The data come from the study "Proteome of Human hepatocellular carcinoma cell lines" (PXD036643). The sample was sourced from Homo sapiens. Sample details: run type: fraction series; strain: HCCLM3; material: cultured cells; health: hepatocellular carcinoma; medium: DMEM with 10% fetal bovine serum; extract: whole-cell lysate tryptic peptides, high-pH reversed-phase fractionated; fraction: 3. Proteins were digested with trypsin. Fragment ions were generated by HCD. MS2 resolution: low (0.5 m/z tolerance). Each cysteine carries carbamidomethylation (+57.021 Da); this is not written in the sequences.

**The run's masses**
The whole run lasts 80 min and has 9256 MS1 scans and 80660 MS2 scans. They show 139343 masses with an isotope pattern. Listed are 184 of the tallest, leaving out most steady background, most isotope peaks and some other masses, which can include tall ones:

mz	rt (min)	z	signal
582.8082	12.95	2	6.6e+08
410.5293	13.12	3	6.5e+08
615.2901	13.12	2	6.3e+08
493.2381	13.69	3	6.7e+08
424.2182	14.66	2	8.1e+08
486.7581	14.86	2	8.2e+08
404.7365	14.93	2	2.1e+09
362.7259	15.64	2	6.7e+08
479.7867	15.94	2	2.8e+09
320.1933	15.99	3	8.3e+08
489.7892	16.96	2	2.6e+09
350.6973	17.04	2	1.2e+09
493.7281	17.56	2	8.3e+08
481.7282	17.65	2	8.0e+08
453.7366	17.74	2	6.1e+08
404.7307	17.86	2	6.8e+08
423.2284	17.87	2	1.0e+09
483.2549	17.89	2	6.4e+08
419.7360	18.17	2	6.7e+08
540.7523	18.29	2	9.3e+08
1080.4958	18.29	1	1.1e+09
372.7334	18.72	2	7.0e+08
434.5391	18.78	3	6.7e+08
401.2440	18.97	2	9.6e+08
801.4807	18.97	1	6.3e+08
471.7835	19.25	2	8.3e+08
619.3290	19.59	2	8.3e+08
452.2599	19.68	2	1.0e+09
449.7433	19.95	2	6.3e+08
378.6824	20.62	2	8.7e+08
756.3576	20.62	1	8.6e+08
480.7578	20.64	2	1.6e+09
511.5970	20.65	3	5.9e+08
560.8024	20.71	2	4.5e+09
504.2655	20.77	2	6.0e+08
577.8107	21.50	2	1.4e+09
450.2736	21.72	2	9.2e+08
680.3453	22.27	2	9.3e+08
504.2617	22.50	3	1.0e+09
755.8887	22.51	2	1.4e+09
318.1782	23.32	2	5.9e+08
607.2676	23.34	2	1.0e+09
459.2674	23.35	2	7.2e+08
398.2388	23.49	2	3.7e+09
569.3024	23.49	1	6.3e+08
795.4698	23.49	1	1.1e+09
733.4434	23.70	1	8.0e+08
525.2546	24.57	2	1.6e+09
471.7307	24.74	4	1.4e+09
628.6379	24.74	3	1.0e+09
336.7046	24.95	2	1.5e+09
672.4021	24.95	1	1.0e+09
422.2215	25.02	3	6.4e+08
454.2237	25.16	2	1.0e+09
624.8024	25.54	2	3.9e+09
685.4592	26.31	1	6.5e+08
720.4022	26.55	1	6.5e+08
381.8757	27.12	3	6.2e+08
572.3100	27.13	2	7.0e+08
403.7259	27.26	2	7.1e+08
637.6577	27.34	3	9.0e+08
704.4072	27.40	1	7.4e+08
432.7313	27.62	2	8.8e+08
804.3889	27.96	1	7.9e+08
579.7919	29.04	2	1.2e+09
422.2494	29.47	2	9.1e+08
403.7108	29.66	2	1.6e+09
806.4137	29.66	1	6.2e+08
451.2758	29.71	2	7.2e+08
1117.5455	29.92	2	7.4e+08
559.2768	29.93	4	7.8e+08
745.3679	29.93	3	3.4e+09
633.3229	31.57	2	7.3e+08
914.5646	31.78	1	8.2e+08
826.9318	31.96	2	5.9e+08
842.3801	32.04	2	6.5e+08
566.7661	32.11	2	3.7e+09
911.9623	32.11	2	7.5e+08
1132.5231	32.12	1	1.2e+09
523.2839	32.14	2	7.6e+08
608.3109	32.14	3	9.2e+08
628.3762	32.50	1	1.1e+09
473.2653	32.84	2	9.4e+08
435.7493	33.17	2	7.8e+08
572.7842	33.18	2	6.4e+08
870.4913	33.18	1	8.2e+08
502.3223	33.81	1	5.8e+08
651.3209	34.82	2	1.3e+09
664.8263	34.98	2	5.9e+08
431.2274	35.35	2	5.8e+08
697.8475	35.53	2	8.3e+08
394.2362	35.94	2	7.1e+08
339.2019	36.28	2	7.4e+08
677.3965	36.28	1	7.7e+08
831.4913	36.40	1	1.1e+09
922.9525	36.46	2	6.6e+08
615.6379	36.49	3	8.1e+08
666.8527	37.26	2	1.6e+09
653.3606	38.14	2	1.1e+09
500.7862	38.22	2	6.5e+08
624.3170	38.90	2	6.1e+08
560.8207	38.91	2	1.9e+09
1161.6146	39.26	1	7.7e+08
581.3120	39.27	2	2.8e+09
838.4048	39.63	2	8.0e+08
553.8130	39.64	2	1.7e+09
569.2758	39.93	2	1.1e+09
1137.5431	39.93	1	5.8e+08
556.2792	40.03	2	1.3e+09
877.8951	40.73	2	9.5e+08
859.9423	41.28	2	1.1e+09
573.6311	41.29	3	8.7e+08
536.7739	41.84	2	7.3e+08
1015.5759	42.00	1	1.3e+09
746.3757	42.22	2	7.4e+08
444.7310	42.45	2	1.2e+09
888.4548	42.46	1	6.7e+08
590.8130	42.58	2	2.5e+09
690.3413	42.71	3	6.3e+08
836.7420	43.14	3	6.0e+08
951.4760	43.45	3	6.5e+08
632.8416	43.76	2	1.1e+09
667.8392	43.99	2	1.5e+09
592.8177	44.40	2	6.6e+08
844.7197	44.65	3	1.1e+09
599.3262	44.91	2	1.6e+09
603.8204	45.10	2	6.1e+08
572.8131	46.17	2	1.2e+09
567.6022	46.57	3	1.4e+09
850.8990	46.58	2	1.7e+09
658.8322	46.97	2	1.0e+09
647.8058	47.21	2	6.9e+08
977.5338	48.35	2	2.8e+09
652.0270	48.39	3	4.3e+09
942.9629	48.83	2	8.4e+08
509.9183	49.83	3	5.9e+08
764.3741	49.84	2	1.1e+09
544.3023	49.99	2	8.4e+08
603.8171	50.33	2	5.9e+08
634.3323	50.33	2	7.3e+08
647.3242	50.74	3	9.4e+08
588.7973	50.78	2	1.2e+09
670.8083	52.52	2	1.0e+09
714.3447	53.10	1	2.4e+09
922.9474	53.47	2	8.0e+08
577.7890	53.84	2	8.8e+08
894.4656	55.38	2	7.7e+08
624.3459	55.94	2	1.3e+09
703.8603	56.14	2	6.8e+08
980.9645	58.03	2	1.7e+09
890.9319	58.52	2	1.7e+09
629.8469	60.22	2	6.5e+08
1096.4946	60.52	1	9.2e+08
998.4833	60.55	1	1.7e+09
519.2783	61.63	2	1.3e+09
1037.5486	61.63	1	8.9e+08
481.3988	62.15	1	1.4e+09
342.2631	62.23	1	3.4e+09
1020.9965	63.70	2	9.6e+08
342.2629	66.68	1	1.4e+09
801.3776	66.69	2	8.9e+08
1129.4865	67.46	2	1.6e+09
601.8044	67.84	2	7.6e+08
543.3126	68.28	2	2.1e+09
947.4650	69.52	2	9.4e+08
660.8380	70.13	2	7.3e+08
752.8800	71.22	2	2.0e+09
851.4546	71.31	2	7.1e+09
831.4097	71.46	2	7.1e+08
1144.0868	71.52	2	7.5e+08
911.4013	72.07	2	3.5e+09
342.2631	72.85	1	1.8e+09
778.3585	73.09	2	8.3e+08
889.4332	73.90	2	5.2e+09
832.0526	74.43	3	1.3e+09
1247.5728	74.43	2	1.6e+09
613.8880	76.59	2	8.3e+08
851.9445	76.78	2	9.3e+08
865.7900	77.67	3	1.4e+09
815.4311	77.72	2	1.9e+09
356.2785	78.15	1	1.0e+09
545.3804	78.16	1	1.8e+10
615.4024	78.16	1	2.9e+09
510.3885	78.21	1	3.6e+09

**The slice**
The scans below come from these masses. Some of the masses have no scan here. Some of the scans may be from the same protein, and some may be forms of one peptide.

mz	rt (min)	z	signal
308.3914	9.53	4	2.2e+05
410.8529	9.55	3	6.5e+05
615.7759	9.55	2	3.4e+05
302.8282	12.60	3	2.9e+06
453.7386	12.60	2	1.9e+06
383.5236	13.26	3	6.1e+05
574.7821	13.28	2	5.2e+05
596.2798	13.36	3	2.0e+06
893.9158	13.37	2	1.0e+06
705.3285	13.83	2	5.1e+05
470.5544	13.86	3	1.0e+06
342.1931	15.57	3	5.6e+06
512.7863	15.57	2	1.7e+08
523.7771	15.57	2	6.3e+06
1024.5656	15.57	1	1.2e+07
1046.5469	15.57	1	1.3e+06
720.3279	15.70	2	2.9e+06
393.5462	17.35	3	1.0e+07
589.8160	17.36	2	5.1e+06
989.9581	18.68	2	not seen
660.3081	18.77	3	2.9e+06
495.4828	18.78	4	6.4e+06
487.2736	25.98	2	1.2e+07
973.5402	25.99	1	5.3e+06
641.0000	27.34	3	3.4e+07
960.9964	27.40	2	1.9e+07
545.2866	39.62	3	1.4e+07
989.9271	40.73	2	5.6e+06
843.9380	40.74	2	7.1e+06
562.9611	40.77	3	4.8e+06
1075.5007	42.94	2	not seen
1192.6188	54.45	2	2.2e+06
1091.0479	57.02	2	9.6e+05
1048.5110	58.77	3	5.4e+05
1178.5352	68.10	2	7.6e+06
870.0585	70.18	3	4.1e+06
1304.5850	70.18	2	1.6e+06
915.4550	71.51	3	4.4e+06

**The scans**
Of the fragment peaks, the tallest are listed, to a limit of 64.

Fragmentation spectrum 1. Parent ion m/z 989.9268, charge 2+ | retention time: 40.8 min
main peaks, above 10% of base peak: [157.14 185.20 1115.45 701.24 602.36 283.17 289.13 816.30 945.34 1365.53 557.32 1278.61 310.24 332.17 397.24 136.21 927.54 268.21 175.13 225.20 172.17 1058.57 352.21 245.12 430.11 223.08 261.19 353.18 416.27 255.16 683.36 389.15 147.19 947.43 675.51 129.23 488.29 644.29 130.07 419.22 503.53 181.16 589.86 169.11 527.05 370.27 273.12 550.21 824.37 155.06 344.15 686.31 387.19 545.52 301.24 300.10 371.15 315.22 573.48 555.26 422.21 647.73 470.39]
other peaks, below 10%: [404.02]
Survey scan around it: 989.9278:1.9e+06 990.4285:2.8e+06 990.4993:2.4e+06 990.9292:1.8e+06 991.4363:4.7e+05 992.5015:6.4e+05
Assignments:
* 147.19 = y1 +K
* 310.24 = y2 +Y
* 397.24 = y3 +S
* 557.32 = y4 +C
* 644.29 = y5 +S
* 701.24 = y6 +G
* 816.30 = y7 +D
* 945.34 = y8 +E
* 1058.57 = y9 +L
* 1115.45 = y10 +G
* 1365.53 = y12 +SY
* 824.37 = y15++ +PGQ
* 185.20 = b2 +AI
* 332.17 = b3 +M(ox)
* 157.14 = a2
* 1278.61 = y11 or b12
* 136.21 = immonium Y
Suggested sequence: AIM(ox)PGQSYGLEDGSCSYK [confident]
From: Heterogeneous nuclear ribonucleoprotein L (HNRNPL, P14866)

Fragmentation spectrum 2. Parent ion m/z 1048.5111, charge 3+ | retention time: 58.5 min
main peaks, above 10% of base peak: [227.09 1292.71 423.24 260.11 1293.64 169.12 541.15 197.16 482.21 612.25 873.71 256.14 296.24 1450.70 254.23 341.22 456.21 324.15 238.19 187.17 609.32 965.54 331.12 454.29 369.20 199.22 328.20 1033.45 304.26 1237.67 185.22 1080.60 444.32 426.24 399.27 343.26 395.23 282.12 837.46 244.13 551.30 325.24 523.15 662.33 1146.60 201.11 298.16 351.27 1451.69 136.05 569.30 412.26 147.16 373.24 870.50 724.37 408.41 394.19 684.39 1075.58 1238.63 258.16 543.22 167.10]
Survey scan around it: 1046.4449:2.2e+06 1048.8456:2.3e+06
Assignments:
* 147.16 = y1 +K
* 260.11 = y2 +I
* 423.24 = y3 +Y
* 609.32 = y5 +AD
* 724.37 = y6 +D
* 837.46 = y7 +L
* 965.54 = y8 +K
* 1080.60 = y9 +D
* 1292.71 = y11 +PD
* 1450.70 = y13 +GT
* 873.71 = y16++ +PVV
* 187.17 = b2 +EG
* 444.32 = b5 +LSG
* 282.12 = b3-H2O
* 369.20 = b4-H2O
* 426.24 = b5-H2O
* 612.25 = b7-H2O
* 136.05 = immonium Y
* 1293.64 = y11 13C
* 1451.69 = y13 13C
Suggested sequence: EGLSGDALSSPSAPEPVVGTPDDKLDADYIK [probable]
From: SEC14-like protein 1 (SEC14L1, Q92503)

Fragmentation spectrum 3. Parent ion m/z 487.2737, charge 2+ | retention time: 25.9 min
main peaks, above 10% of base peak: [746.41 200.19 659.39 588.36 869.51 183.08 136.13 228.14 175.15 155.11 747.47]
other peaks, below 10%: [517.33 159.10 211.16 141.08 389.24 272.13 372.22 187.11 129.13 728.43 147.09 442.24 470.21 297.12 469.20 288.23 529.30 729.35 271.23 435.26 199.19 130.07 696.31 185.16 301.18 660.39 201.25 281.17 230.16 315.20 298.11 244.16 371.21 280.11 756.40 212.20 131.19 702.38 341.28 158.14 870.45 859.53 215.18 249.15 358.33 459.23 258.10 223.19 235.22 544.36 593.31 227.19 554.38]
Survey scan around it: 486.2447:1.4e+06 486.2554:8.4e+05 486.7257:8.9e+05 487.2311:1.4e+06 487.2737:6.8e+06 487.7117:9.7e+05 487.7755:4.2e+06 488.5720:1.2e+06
Assignments:
* 175.15 = y1 +R
* 288.23 = y2 +L
* 389.24 = y3 +T
* 517.33 = y4 +Q
* 588.36 = y5 +A
* 659.39 = y6 +A
* 746.41 = y7 +S
* 859.53 = y8 +L
* 228.14 = b2 +NL
* 315.20 = b3 +S
* 158.14 = y1-NH3
* 271.23 = y2-NH3
* 371.21 = y3-H2O
* 372.22 = y3-NH3
* 728.43 = y7-H2O
* 211.16 = b2-NH3
* 297.12 = b3-H2O
* 200.19 = a2
* 660.39 = y6 13C
* 747.47 = y7 13C
Suggested sequence: NLSAAQTLR [confident]
From: Programmed cell death protein 10 (PDCD10, Q9BUL8)

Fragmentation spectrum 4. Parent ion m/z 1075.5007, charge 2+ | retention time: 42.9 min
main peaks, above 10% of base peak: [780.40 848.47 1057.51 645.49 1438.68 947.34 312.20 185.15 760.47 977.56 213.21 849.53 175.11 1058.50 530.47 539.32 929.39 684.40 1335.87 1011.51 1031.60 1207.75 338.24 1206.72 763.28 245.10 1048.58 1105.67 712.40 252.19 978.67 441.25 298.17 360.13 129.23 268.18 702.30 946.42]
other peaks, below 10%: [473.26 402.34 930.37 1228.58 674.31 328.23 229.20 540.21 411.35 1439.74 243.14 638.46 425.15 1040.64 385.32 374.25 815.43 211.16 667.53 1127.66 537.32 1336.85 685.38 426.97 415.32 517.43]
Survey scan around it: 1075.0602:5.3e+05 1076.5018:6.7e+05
Assignments:
* 175.11 = y1 +R
* 312.20 = y2 +H
* 441.25 = y3 +E
* 780.40 = y6 +PIE
* 1127.66 = y9 +MTD
* 1228.58 = y10 +T
* 1438.68 = y12 +PL
* 415.32 = b4
* 712.40 = b6 +CH
* 763.28 = y6-NH3
* 268.18 = b3-H2O
* 684.40 = a6
* 1439.74 = y12 13C
Suggested sequence: ATLECHPLTMTDPIEEHR [probable]
From: Kinesin-like protein KIF2C (KIF2C, Q99661)

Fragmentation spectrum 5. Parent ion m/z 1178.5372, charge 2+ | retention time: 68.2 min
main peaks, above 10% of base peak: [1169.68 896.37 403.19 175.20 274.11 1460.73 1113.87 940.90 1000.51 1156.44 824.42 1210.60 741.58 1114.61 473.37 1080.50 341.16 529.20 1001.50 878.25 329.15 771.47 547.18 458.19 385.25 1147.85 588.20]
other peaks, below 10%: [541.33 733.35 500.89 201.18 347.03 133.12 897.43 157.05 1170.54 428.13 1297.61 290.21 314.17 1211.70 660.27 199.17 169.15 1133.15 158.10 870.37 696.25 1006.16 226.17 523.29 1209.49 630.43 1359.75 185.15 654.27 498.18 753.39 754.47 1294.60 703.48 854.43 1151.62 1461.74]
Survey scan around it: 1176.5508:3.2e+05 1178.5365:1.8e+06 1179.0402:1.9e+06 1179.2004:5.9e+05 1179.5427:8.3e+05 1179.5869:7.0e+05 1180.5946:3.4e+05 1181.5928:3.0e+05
Assignments:
* 175.20 = y1 +R
* 274.11 = y2 +V
* 403.19 = y3 +E
* 771.47 = y7
* 870.37 = y8 +V
* 1001.50 = y9 +M
* 1114.61 = y10 +L
* 1359.75 = y13 +GTS
* 1460.73 = y14 +T
* 940.90 = y18++
* 347.03 = b3 +EGC
* 547.18 = b5 +EA
* 660.27 = b6 +I
* 896.37 = b8 +VD(na)
* 157.05 = y1-H2O
* 385.25 = y3-H2O
* 696.25 = y6-H2O
* 753.39 = y7-H2O
* 169.15 = b2-H2O
* 329.15 = b3-H2O
* 458.19 = b4-H2O
* 529.20 = b5-H2O
* 878.25 = b8-H2O
* 1169.68 = parent-H2O++
* 897.43 = b8 13C
* 1461.74 = y14 13C
Suggested sequence: EGCEAIVDTGTSLMVGPVDEVR + a sodium ion in place of a proton (+21.982 Da) (site open) [probable]
From: Cathepsin D (CTSD, P07339)

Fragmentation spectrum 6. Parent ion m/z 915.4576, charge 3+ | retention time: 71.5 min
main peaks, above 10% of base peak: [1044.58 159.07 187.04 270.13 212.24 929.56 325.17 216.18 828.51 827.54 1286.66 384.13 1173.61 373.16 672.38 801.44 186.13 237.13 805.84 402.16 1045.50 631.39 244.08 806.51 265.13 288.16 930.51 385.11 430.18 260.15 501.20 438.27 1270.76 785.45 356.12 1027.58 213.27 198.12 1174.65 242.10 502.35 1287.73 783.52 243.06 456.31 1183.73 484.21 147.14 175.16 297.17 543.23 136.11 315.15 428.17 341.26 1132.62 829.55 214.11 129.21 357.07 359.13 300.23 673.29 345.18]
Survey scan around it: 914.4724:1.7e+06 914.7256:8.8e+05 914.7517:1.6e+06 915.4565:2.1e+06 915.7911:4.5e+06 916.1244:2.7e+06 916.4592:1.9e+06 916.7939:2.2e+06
Assignments:
* 147.14 = y1 +K
* 260.15 = y2 +L
* 373.16 = y3 +L
* 672.38 = y6 +GLE
* 801.44 = y7 +E
* 929.56 = y8 +K
* 805.84 = y14++
* 187.04 = b2 +DA
* 288.16 = b3 +T
* 402.16 = b4 +N
* 501.20 = b5 +V
* 270.13 = b3-H2O
* 384.13 = b4-H2O
* 159.07 = a2
* 930.51 = y8 13C
Suggested sequence: DATNVGDEGGFAPNILENKEGLELLK via the M+1 peak [probable]
From: Alpha-enolase (ENO1, P06733)

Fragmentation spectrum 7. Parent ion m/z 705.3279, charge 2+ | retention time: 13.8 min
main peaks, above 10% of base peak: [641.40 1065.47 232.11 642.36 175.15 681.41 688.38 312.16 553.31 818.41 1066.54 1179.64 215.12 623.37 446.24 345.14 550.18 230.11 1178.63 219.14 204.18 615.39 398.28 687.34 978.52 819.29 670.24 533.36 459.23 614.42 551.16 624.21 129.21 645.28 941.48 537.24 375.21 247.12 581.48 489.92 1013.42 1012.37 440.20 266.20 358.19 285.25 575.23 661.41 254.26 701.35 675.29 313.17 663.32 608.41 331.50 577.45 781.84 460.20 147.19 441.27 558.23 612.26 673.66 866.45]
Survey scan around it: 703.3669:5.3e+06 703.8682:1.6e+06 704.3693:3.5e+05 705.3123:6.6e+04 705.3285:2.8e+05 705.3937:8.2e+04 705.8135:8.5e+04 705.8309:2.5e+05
Assignments:
* 175.15 = y1 +R
* 312.16 = y2 +H
* 553.31 = y4 +QI
* 681.41 = y5 +Q
* 818.41 = y6 +H
* 978.52 = y7 +C
* 489.92 = y7++
* 1065.47 = y8 +S
* 533.36 = y8++
* 1178.63 = y9 +L
* 232.11 = b2 +AC
* 345.14 = b3 +L
* 204.18 = a2
* 819.29 = y6 13C
* 1066.54 = y8 13C
Suggested sequence: ACLSCHQQIHR [confident]
From: Zinc finger C4H2 domain-containing protein (ZC4H2, Q9NQZ6)

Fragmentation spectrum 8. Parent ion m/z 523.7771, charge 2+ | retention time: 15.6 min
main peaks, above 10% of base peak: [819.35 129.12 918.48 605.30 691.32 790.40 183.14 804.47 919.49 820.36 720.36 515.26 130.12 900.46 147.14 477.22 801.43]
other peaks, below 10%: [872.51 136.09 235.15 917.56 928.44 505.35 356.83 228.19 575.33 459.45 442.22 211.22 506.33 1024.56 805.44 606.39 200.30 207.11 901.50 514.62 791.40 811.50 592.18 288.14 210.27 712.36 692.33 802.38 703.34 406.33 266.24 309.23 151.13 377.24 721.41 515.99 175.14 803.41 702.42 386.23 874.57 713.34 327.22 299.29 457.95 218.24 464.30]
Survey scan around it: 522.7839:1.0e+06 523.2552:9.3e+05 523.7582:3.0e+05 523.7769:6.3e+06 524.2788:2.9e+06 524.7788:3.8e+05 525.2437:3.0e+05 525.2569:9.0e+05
Assignments:
* 147.14 = y1 +K
* 218.24 = y2 +A
* 720.36 = y6
* 819.35 = y7 +V
* 918.48 = y8 +V
* 228.19 = b2 +KV
* 327.22 = b3 +V
* 464.30 = b4 +D(na)
* 900.46 = b8
* 129.12 = y1-H2O
* 702.42 = y6-H2O
* 703.34 = y6-NH3
* 210.27 = b2-H2O
* 211.22 = b2-NH3
* 309.23 = b3-H2O
* 811.50 = b7-H2O
* 299.29 = a3
* 872.51 = a8
* 801.43 = y7-H2O or a7
* 136.09 = immonium Y
* 721.41 = y6 13C
* 820.36 = y7 13C
* 919.49 = y8 13C
Suggested sequence: KVVDYTTAK, carrying a sodium ion in place of a proton (+21.982 Da) at an undetermined site [probable]
From: Ras-related protein Rab-1A (RAB1A, P62820)

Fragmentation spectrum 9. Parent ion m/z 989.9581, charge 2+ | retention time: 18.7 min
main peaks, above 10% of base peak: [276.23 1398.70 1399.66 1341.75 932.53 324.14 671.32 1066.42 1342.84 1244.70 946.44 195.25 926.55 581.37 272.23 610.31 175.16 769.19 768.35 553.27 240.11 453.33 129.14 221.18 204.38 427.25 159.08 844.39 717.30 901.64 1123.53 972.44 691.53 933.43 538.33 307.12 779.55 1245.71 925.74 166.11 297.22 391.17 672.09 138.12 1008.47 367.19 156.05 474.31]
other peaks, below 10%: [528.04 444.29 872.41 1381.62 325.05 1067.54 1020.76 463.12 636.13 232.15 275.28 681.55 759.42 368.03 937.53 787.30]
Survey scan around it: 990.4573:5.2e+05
Assignments:
* 175.16 = y1 +R
* 276.23 = y2 +T
* 391.17 = y3 +D
* 691.53 = y5 +YH
* 932.53 = y8 +GPS
* 1244.70 = y11 +PSQ
* 1341.75 = y12 +P
* 671.32 = y12++
* 1398.70 = y13 +G
* 768.35 = y14++ +H
* 444.29 = b3 +KEW
* 581.37 = b4 +H
* 240.11 = b2-H2O
* 427.25 = b3-NH3
* 610.31 = a5
* 159.08 = immonium W
* 933.43 = y8 13C
* 1245.71 = y11 13C
* 1342.84 = y12 13C
* 1399.66 = y13 13C
Suggested sequence: KEWHGPPSQGPSYHDTR [confident]
From: SAFB-like transcription modulator (SLTM, Q9NWH9)

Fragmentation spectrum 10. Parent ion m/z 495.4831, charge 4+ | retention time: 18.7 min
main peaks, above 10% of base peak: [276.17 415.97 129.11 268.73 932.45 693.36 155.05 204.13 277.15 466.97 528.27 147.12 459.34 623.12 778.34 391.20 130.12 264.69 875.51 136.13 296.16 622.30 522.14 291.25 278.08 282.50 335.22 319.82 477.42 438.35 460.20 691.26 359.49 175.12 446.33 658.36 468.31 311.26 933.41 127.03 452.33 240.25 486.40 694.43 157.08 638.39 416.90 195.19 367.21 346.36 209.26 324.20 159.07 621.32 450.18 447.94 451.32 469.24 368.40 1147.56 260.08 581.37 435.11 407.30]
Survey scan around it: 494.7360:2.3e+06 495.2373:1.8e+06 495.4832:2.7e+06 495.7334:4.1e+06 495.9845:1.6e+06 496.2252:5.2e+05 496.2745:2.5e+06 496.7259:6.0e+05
The same neutral mass as scan 9, in a different charge state and at about the same time. The peaks in common include scan 9's b4, y1, y2, y3, y5 and y8.
Assignments:
* 175.12 = y1 +R
* 276.17 = y2 +T
* 391.20 = y3 +D
* 528.27 = y4 +H
* 264.69 = y4++
* 691.26 = y5 +Y
* 346.36 = y5++
* 778.34 = y6 +S
* 875.51 = y7 +P
* 438.35 = y7++
* 932.45 = y8 +G
* 466.97 = y8++
* 1147.56 = y10 +SQ
* 623.12 = y11++ +P
* 415.97 = y11+++
* 581.37 = b4
* 291.25 = b4++
* 638.39 = b5 +G
* 319.82 = b5++
* 157.08 = y1-H2O
* 621.32 = b5-NH3
* 136.13 = immonium Y
* 159.07 = immonium W
* 933.41 = y8 13C
Suggested sequence: KEWHGPPSQGPSYHDTR [confident]
From: SAFB-like transcription modulator (SLTM, Q9NWH9)

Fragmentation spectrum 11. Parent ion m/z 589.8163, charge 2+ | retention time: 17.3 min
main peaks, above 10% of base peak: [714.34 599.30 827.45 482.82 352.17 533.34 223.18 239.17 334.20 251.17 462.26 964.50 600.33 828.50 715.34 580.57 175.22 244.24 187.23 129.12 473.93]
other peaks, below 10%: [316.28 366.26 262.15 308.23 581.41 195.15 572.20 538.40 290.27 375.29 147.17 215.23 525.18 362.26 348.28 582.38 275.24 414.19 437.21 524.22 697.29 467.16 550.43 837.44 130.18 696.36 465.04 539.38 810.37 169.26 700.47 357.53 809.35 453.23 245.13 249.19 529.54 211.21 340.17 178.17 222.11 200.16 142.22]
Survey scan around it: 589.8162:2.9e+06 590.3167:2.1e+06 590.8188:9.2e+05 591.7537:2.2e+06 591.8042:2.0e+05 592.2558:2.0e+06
Assignments:
* 175.22 = y1 +R
* 262.15 = y2 +S
* 375.29 = y3 +L
* 462.26 = y4 +S
* 599.30 = y5 +H
* 714.34 = y6 +D
* 827.45 = y7 +I
* 414.19 = y7++
* 964.50 = y8 +H
* 482.82 = y8++
* 533.34 = y9++ +T
* 215.23 = b2 +LT
* 352.17 = b3 +H
* 244.24 = y2-H2O
* 696.36 = y6-H2O
* 697.29 = y6-NH3
* 809.35 = y7-H2O
* 810.37 = y7-NH3
* 473.93 = y8-H2O++
* 334.20 = b3-H2O
* 187.23 = a2
* 437.21 = a4
* 600.33 = y5 13C
* 715.34 = y6 13C
* 828.50 = y7 13C
Suggested sequence: LTHIDHSLSR [confident]
From: Methionine--tRNA ligase, cytoplasmic (MARS1, P56192)

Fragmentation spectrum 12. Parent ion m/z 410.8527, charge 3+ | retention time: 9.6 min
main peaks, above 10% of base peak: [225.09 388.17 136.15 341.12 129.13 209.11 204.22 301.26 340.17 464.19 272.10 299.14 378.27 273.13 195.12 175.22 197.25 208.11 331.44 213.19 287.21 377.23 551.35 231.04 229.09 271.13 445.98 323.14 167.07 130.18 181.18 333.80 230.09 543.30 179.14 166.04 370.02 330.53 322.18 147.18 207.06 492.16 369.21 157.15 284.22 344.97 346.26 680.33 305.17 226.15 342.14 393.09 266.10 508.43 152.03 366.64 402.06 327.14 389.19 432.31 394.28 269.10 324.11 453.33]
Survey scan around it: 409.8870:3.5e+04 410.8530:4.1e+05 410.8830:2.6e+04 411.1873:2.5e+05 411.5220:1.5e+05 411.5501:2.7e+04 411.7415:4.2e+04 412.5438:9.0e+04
Assignments:
* 147.18 = y1 +K
* 204.22 = y2 +G
* 341.12 = y3 +H
* 543.30 = y5 +MA
* 272.10 = y5++
* 680.33 = y6 +H
* 225.09 = b2 +SH
* 388.17 = b3 +Y
* 551.35 = b4 +Y
* 344.97 = b5++ +H
* 445.98 = b7++ +MA
* 129.13 = y1-H2O
* 136.15 = immonium Y
* 389.19 = b3 13C
Suggested sequence: SHYYHMAHGK [confident]
From: Dihydrolipoyl dehydrogenase, mitochondrial (DLD, P09622)

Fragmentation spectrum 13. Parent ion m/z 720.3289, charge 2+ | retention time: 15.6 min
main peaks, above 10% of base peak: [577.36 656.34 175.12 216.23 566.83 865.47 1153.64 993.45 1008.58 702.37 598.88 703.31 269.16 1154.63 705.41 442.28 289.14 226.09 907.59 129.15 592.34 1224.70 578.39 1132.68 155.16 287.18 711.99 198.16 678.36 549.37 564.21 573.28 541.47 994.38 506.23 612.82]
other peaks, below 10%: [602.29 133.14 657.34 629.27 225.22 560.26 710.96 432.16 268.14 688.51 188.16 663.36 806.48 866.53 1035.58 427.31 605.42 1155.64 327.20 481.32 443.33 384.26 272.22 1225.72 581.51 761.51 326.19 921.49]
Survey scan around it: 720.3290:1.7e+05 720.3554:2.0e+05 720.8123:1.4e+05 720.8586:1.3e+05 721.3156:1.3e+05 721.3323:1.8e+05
Assignments:
* 175.12 = y1 +R
* 577.36 = y5
* 705.41 = y6 +K
* 865.47 = y7 +C
* 993.45 = y8 +Q
* 1153.64 = y9 +C
* 1224.70 = y10 +A
* 612.82 = y10++
* 663.36 = y11++ +T
* 216.23 = b2 +NT
* 287.18 = b3 +A
* 688.51 = y6-NH3
* 198.16 = b2-H2O
* 269.16 = b3-H2O
* 188.16 = a2
* 578.39 = y5 13C
* 866.53 = y7 13C
* 994.38 = y8 13C
* 1154.63 = y9 13C
* 1225.72 = y10 13C
Suggested sequence: NTACQCKPGTFR [confident]
From: Tumor necrosis factor receptor superfamily member 10A (TNFRSF10A, O00220)

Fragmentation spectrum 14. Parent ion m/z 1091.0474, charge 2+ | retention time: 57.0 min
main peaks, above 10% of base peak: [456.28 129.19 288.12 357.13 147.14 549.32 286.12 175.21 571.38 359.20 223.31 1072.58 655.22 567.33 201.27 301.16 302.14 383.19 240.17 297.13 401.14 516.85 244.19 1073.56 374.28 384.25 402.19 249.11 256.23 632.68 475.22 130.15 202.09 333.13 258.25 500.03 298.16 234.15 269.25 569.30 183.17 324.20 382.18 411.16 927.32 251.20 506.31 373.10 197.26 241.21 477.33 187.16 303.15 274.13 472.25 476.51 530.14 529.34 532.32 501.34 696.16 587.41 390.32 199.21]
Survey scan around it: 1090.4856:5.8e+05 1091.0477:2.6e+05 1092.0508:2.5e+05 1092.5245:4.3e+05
Assignments:
* 147.14 = y1 +K
* 333.13 = y3 +SV
* 549.32 = y5 +SE
* 696.16 = y6 +F
* 501.34 = b5
* 532.32 = y5-NH3
* 199.21 = b2-NH3
Suggested sequence: KSSVVLDDGLVQDEFSESVK [probable]
From: Leucyl-cystinyl aminopeptidase (LNPEP, Q9UIQ6)

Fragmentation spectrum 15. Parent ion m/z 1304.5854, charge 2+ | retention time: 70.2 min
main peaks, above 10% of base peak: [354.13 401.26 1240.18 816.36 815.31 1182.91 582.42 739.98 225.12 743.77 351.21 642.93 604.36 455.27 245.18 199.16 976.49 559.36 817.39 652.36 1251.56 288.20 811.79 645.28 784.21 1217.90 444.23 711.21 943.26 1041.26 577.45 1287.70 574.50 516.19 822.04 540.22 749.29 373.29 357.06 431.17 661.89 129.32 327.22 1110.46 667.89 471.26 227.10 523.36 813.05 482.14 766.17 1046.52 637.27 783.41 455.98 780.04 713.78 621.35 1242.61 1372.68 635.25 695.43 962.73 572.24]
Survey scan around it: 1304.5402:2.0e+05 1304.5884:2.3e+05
Assignments:
* 351.21 = y3 +GFK
* 577.45 = y5 +LL
* 225.12 = b2 +SH
* 354.13 = b3 +E
* 582.42 = b5 +LD
* 695.43 = b6 +I
* 559.36 = y5-H2O
Suggested sequence: SHELDIDENPASDFDDSGSLLGFK [probable]
From: Trimethylguanosine synthase (TGS1, Q96RS0)

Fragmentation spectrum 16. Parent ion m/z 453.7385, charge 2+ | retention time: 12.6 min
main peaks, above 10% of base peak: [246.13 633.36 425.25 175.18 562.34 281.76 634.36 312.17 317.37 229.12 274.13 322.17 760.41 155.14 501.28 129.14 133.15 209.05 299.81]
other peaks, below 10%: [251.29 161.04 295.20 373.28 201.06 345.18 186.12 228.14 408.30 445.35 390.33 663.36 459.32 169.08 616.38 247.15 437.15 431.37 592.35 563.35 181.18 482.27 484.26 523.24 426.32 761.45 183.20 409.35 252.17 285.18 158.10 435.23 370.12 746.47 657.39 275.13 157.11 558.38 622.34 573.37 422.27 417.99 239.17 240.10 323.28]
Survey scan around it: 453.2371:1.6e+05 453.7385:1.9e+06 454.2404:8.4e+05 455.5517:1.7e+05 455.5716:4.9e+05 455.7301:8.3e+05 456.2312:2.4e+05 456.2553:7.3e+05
Assignments:
* 175.18 = y1 +R
* 312.17 = y2 +H
* 425.25 = y3 +L
* 562.34 = y4 +H
* 281.76 = y4++
* 633.36 = y5 +A
* 317.37 = y5++
* 746.47 = y6 +I
* 274.13 = b2 +CI
* 345.18 = b3 +A
* 482.27 = b4 +H
* 157.11 = y1-H2O
* 158.10 = y1-NH3
* 295.20 = y2-NH3
* 408.30 = y3-NH3
* 616.38 = y5-NH3
* 133.15 = a1
* 246.13 = a2
* 426.32 = y3 13C
* 563.35 = y4 13C
* 634.36 = y5 13C
Suggested sequence: CIAHLHR [confident]
From: SAFB-like transcription modulator (SLTM, Q9NWH9)

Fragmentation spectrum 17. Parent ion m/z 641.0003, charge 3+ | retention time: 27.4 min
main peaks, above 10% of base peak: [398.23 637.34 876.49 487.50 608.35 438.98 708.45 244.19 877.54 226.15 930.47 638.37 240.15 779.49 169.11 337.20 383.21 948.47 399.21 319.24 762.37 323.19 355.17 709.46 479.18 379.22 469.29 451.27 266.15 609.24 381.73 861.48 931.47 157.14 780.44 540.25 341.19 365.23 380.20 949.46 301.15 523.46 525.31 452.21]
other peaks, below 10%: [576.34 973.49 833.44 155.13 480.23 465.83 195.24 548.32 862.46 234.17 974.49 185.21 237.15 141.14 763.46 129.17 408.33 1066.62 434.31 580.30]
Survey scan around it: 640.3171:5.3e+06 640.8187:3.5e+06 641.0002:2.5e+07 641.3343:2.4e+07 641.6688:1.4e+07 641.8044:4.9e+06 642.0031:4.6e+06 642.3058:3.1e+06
Assignments:
* 244.19 = y2 +PK
* 301.15 = y3 +G
* 398.23 = y4 +P
* 469.29 = y5 +A
* 540.25 = y6 +A
* 637.34 = y7 +P
* 319.24 = y7++
* 708.45 = y8 +A
* 779.49 = y9 +A
* 876.49 = y10 +P
* 438.98 = y10++
* 973.49 = y11 +P
* 487.50 = y11++
* 383.21 = b4
* 608.35 = b6 +PQ
* 381.73 = b8++ +PG
* 861.48 = b9 +V
* 948.47 = b10 +S
* 523.46 = b11++ +P
* 129.17 = y1-H2O
* 226.15 = y2-H2O
* 451.27 = y5-H2O
* 365.23 = b4-H2O
* 930.47 = b10-H2O
* 465.83 = b10-H2O++
* 833.44 = a9
* 762.37 = b8 or b17++
* 399.21 = y4 13C
* 609.24 = b6 13C
* 638.37 = y7 13C
* 709.46 = y8 13C
* 780.44 = y9 13C
* 862.46 = b9 13C
* 877.54 = y10 13C
* 931.47 = b10-H2O 13C
* 949.46 = b10 13C
Suggested sequence: GSTHPQPGVSPPAAPAAPGPK [confident]
From: Glutaminase kidney isoform, mitochondrial (GLS, O94925)

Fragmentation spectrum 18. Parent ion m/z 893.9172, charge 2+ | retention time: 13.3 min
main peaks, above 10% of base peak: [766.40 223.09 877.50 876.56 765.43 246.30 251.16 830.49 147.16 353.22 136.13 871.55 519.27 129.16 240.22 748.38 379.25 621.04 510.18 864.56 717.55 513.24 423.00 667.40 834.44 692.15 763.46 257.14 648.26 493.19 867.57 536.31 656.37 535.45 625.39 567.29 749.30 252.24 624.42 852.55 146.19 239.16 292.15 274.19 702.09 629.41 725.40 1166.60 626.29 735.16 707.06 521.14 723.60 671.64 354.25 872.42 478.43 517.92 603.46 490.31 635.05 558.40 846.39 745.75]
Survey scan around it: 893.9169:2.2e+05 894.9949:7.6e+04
Assignments:
* 147.16 = y1 +K
* 246.30 = y2 +V
* 519.27 = y4 +CI
* 656.37 = y5 +H
* 871.55 = y7 +TN
* 1166.60 = y10 +SAH
* 251.16 = b2 +SY
* 379.25 = b3 +Q
* 129.16 = y1-H2O
* 490.31 = b4-NH3
* 223.09 = a2
* 136.13 = immonium Y
* 872.42 = y7 13C
Suggested sequence: SYQQNSAHTNHCIVK [confident]
From: Protein timeless homolog (TIMELESS, Q9UNS1)

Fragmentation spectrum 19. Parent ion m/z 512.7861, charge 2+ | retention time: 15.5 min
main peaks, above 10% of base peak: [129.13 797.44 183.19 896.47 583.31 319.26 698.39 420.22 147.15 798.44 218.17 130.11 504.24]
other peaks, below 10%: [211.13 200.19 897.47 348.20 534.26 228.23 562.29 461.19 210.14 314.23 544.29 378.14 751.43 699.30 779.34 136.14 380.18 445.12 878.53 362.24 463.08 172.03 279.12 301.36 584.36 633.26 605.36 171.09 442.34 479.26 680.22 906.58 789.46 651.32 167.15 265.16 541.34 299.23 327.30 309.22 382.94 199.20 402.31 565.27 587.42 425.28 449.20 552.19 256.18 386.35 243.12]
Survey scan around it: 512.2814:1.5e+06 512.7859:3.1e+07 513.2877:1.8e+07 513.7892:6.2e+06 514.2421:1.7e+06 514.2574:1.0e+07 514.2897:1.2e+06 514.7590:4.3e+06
Against scan 8, the neutral mass is about 21.98 Da lighter. Shared peaks include that scan's b2, b3, y1 and y2. Shifted by that mass: scan 8's b4 to 442.34, y6 to 698.39, y7 to 797.44, y8 to 896.47.
Assignments:
* 147.15 = y1 +K
* 218.17 = y2 +A
* 319.26 = y3 +T
* 420.22 = y4 +T
* 583.31 = y5 +Y
* 698.39 = y6 +D
* 797.44 = y7 +V
* 896.47 = y8 +V
* 228.23 = b2 +KV
* 327.30 = b3 +V
* 442.34 = b4 +D
* 605.36 = b5 +Y
* 129.13 = y1-H2O
* 402.31 = y4-H2O
* 565.27 = y5-H2O
* 210.14 = b2-H2O
* 211.13 = b2-NH3
* 309.22 = b3-H2O
* 425.28 = b4-NH3
* 587.42 = b5-H2O
* 789.46 = b7-H2O
* 299.23 = a3
* 200.19 = a2 or y2-H2O
* 136.14 = immonium Y
* 584.36 = y5 13C
* 699.30 = y6 13C
* 798.44 = y7 13C
* 897.47 = y8 13C
Suggested sequence: KVVDYTTAK [confident]
From: Ras-related protein Rab-1A (RAB1A, P62820)

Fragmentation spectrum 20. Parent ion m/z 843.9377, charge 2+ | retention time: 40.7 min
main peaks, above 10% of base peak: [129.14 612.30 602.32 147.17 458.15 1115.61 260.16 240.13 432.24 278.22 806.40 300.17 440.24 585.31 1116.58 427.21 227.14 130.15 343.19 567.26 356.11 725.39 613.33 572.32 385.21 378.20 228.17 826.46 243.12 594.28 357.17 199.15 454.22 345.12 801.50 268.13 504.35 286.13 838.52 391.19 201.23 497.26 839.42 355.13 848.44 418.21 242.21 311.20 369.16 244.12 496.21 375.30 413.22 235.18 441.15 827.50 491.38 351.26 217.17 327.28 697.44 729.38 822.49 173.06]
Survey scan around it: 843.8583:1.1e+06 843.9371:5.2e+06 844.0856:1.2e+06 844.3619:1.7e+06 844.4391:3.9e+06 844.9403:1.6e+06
Assignments:
* 147.17 = y1 +K
* 278.22 = y2 +M
* 391.19 = y3 +I
* 504.35 = y4 +I
* 848.44 = y7 +TQD
* 1115.61 = y10 +PGL
* 201.23 = b2 +AE
* 458.15 = b4 +KE
* 572.32 = b5 +N
* 129.14 = y1-H2O
* 260.16 = y2-H2O
* 602.32 = y5-NH3
* 311.20 = b3-H2O
* 440.24 = b4-H2O
* 822.49 = b8-NH3
* 173.06 = a2
* 1116.58 = y10 13C
Suggested sequence: AEKENPGLTQDIIMK [confident]
From: Programmed cell death protein 10 (PDCD10, Q9BUL8)

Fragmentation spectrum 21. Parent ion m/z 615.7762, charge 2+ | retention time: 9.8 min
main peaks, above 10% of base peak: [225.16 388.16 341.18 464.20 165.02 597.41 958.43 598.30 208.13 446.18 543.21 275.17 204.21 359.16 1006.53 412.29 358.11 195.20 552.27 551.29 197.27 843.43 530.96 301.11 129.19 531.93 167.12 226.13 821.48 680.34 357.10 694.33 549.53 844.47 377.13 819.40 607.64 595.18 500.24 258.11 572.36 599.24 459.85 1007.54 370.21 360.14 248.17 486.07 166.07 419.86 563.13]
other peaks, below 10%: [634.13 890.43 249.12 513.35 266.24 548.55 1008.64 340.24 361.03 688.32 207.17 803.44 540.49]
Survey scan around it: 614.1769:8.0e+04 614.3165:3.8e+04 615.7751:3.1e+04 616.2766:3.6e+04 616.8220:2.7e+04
The same neutral mass as scan 12, in a different charge state and at about the same time. Recurring here: scan 12's b2, b3, b4, y2, y3 and y6.
Assignments:
* 204.21 = y2 +GK
* 341.18 = y3 +H
* 412.29 = y4 +A
* 680.34 = y6 +HM
* 843.43 = y7 +Y
* 1006.53 = y8 +Y
* 572.36 = y9++ +H
* 225.16 = b2 +SH
* 388.16 = b3 +Y
* 551.29 = b4 +Y
* 688.32 = b5 +H
* 819.40 = b6 +M
* 890.43 = b7 +A
* 129.19 = y1-H2O
* 207.17 = b2-H2O
* 370.21 = b3-H2O
* 1007.54 = y8 13C
Suggested sequence: SHYYHMAHGK [confident]
From: Dihydrolipoyl dehydrogenase, mitochondrial (DLD, P09622)

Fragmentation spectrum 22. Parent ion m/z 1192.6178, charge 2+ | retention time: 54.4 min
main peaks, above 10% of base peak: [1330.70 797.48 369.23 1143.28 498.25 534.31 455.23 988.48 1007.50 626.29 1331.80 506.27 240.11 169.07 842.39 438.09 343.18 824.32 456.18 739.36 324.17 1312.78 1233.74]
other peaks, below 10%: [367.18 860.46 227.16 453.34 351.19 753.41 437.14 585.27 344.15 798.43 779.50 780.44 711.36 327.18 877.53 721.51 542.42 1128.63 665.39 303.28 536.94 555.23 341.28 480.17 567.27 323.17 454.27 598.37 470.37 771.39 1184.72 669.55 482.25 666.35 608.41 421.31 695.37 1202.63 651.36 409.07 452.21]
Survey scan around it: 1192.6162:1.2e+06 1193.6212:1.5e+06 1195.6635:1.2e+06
Assignments:
* 343.18 = y3 +PVK
* 542.42 = y5 +AQ
* 797.48 = y8 +PGT
* 1007.50 = y10 +PI
* 1233.74 = y12 +PE
* 1330.70 = y13 +P
* 585.27 = b6
* 771.39 = b8 +EG
* 842.39 = b9 +A
* 453.34 = y4-H2O
* 626.29 = y6-NH3
* 779.50 = y8-H2O
* 608.41 = y12-H2O++
* 1312.78 = y13-H2O
* 367.18 = b4-H2O
* 438.09 = b5-H2O
* 567.27 = b6-H2O
* 753.41 = b8-H2O
* 824.32 = b9-H2O
* 798.43 = y8 13C
* 1331.80 = y13 13C
Suggested sequence: SEPAAEEGALVPPEPIPGTAQPVK [probable]
From: Tether containing UBX domain for GLUT4 (ASPSCR1, Q9BZE9)

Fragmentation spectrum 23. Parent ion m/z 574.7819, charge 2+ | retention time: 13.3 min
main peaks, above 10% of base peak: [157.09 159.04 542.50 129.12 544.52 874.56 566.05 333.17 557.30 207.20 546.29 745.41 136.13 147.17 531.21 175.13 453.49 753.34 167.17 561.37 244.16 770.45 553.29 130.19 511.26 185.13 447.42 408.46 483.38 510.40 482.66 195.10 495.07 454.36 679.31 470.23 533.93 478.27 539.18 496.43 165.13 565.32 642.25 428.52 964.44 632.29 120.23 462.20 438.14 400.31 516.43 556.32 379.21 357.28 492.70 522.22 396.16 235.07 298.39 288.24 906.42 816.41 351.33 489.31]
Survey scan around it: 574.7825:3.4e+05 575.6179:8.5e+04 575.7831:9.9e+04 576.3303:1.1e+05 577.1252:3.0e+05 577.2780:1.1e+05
Assignments:
* 147.17 = y1 +K
* 333.17 = y2 +W
* 470.23 = y3 +H
* 642.25 = y5 +GD
* 770.45 = y6 +Q
* 964.44 = y8 +GH
* 185.13 = b2 +AI
* 379.21 = b4 +GH
* 679.31 = b7 +QGD
* 816.41 = b8 +H
* 129.12 = y1-H2O
* 167.17 = b2-H2O
* 489.31 = b5-H2O
* 157.09 = a2
* 351.33 = a4
* 566.05 = parent-H2O++
* 159.04 = immonium W
Suggested sequence: AIGHQGDHWK [confident]
From: Neuropilin-1 (NRP1, O14786)

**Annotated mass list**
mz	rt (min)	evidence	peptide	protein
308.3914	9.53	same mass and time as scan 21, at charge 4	SHYYHMAHGK	DLD
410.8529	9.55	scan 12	SHYYHMAHGK	DLD
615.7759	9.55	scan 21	SHYYHMAHGK	DLD
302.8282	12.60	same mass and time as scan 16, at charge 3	CIAHLHR	SLTM
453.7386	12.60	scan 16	CIAHLHR	SLTM
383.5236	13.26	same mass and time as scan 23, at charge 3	AIGHQGDHWK	NRP1
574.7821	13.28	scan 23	AIGHQGDHWK	NRP1
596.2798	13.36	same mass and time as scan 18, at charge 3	SYQQNSAHTNHCIVK	TIMELESS
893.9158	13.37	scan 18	SYQQNSAHTNHCIVK	TIMELESS
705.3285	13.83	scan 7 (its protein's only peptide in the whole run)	ACLSCHQQIHR	ZC4H2 (rests on one peptide)
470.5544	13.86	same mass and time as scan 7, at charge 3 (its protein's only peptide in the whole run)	ACLSCHQQIHR	ZC4H2 (rests on one peptide)
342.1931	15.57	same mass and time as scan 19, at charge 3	KVVDYTTAK	RAB1A
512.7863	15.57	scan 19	KVVDYTTAK	RAB1A
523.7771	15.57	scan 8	KVVDYTTAK and a sodium ion in place of a proton (+21.982 Da), position not fixed by the fragments	RAB1A
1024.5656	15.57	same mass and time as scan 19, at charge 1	KVVDYTTAK	RAB1A
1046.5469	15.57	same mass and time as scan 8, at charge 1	KVVDYTTAK with a sodium ion in place of a proton (+21.982 Da); the site is not settled	RAB1A
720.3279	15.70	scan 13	NTACQCKPGTFR	TNFRSF10A
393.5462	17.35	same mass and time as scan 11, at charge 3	LTHIDHSLSR	MARS1
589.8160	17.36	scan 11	LTHIDHSLSR	MARS1
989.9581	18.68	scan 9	KEWHGPPSQGPSYHDTR	SLTM
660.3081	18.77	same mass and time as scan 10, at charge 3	KEWHGPPSQGPSYHDTR	SLTM
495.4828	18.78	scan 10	KEWHGPPSQGPSYHDTR	SLTM
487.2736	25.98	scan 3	NLSAAQTLR	PDCD10
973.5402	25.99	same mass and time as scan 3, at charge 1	NLSAAQTLR	PDCD10
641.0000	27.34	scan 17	GSTHPQPGVSPPAAPAAPGPK	GLS
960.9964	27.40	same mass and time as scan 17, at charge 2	GSTHPQPGVSPPAAPAAPGPK	GLS
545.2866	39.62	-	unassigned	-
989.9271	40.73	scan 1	AIM(ox)PGQSYGLEDGSCSYK	HNRNPL
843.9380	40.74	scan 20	AEKENPGLTQDIIMK	PDCD10
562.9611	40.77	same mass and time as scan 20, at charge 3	AEKENPGLTQDIIMK	PDCD10
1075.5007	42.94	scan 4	ATLECHPLTMTDPIEEHR	KIF2C
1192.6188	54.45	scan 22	SEPAAEEGALVPPEPIPGTAQPVK	ASPSCR1
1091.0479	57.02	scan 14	KSSVVLDDGLVQDEFSESVK	LNPEP
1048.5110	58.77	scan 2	EGLSGDALSSPSAPEPVVGTPDDKLDADYIK	SEC14L1
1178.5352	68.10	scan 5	EGCEAIVDTGTSLMVGPVDEVR with a sodium ion in place of a proton (+21.982 Da); the site is not settled	CTSD
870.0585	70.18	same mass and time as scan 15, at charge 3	SHELDIDENPASDFDDSGSLLGFK	TGS1
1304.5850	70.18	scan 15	SHELDIDENPASDFDDSGSLLGFK	TGS1
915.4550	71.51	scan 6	DATNVGDEGGFAPNILENKEGLELLK via the M+1 peak	ENO1

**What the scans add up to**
- Scans 3 and 20: 2 peptides of Programmed cell death protein 10 (PDCD10, Q9BUL8). These scans cover residues 37-45 and 51-65 of its 212 residues.
- Scans 9, 10 and 16: 2 peptides of SAFB-like transcription modulator (SLTM, Q9NWH9). These scans cover residues 441-447 and 966-982 of its 1034 residues.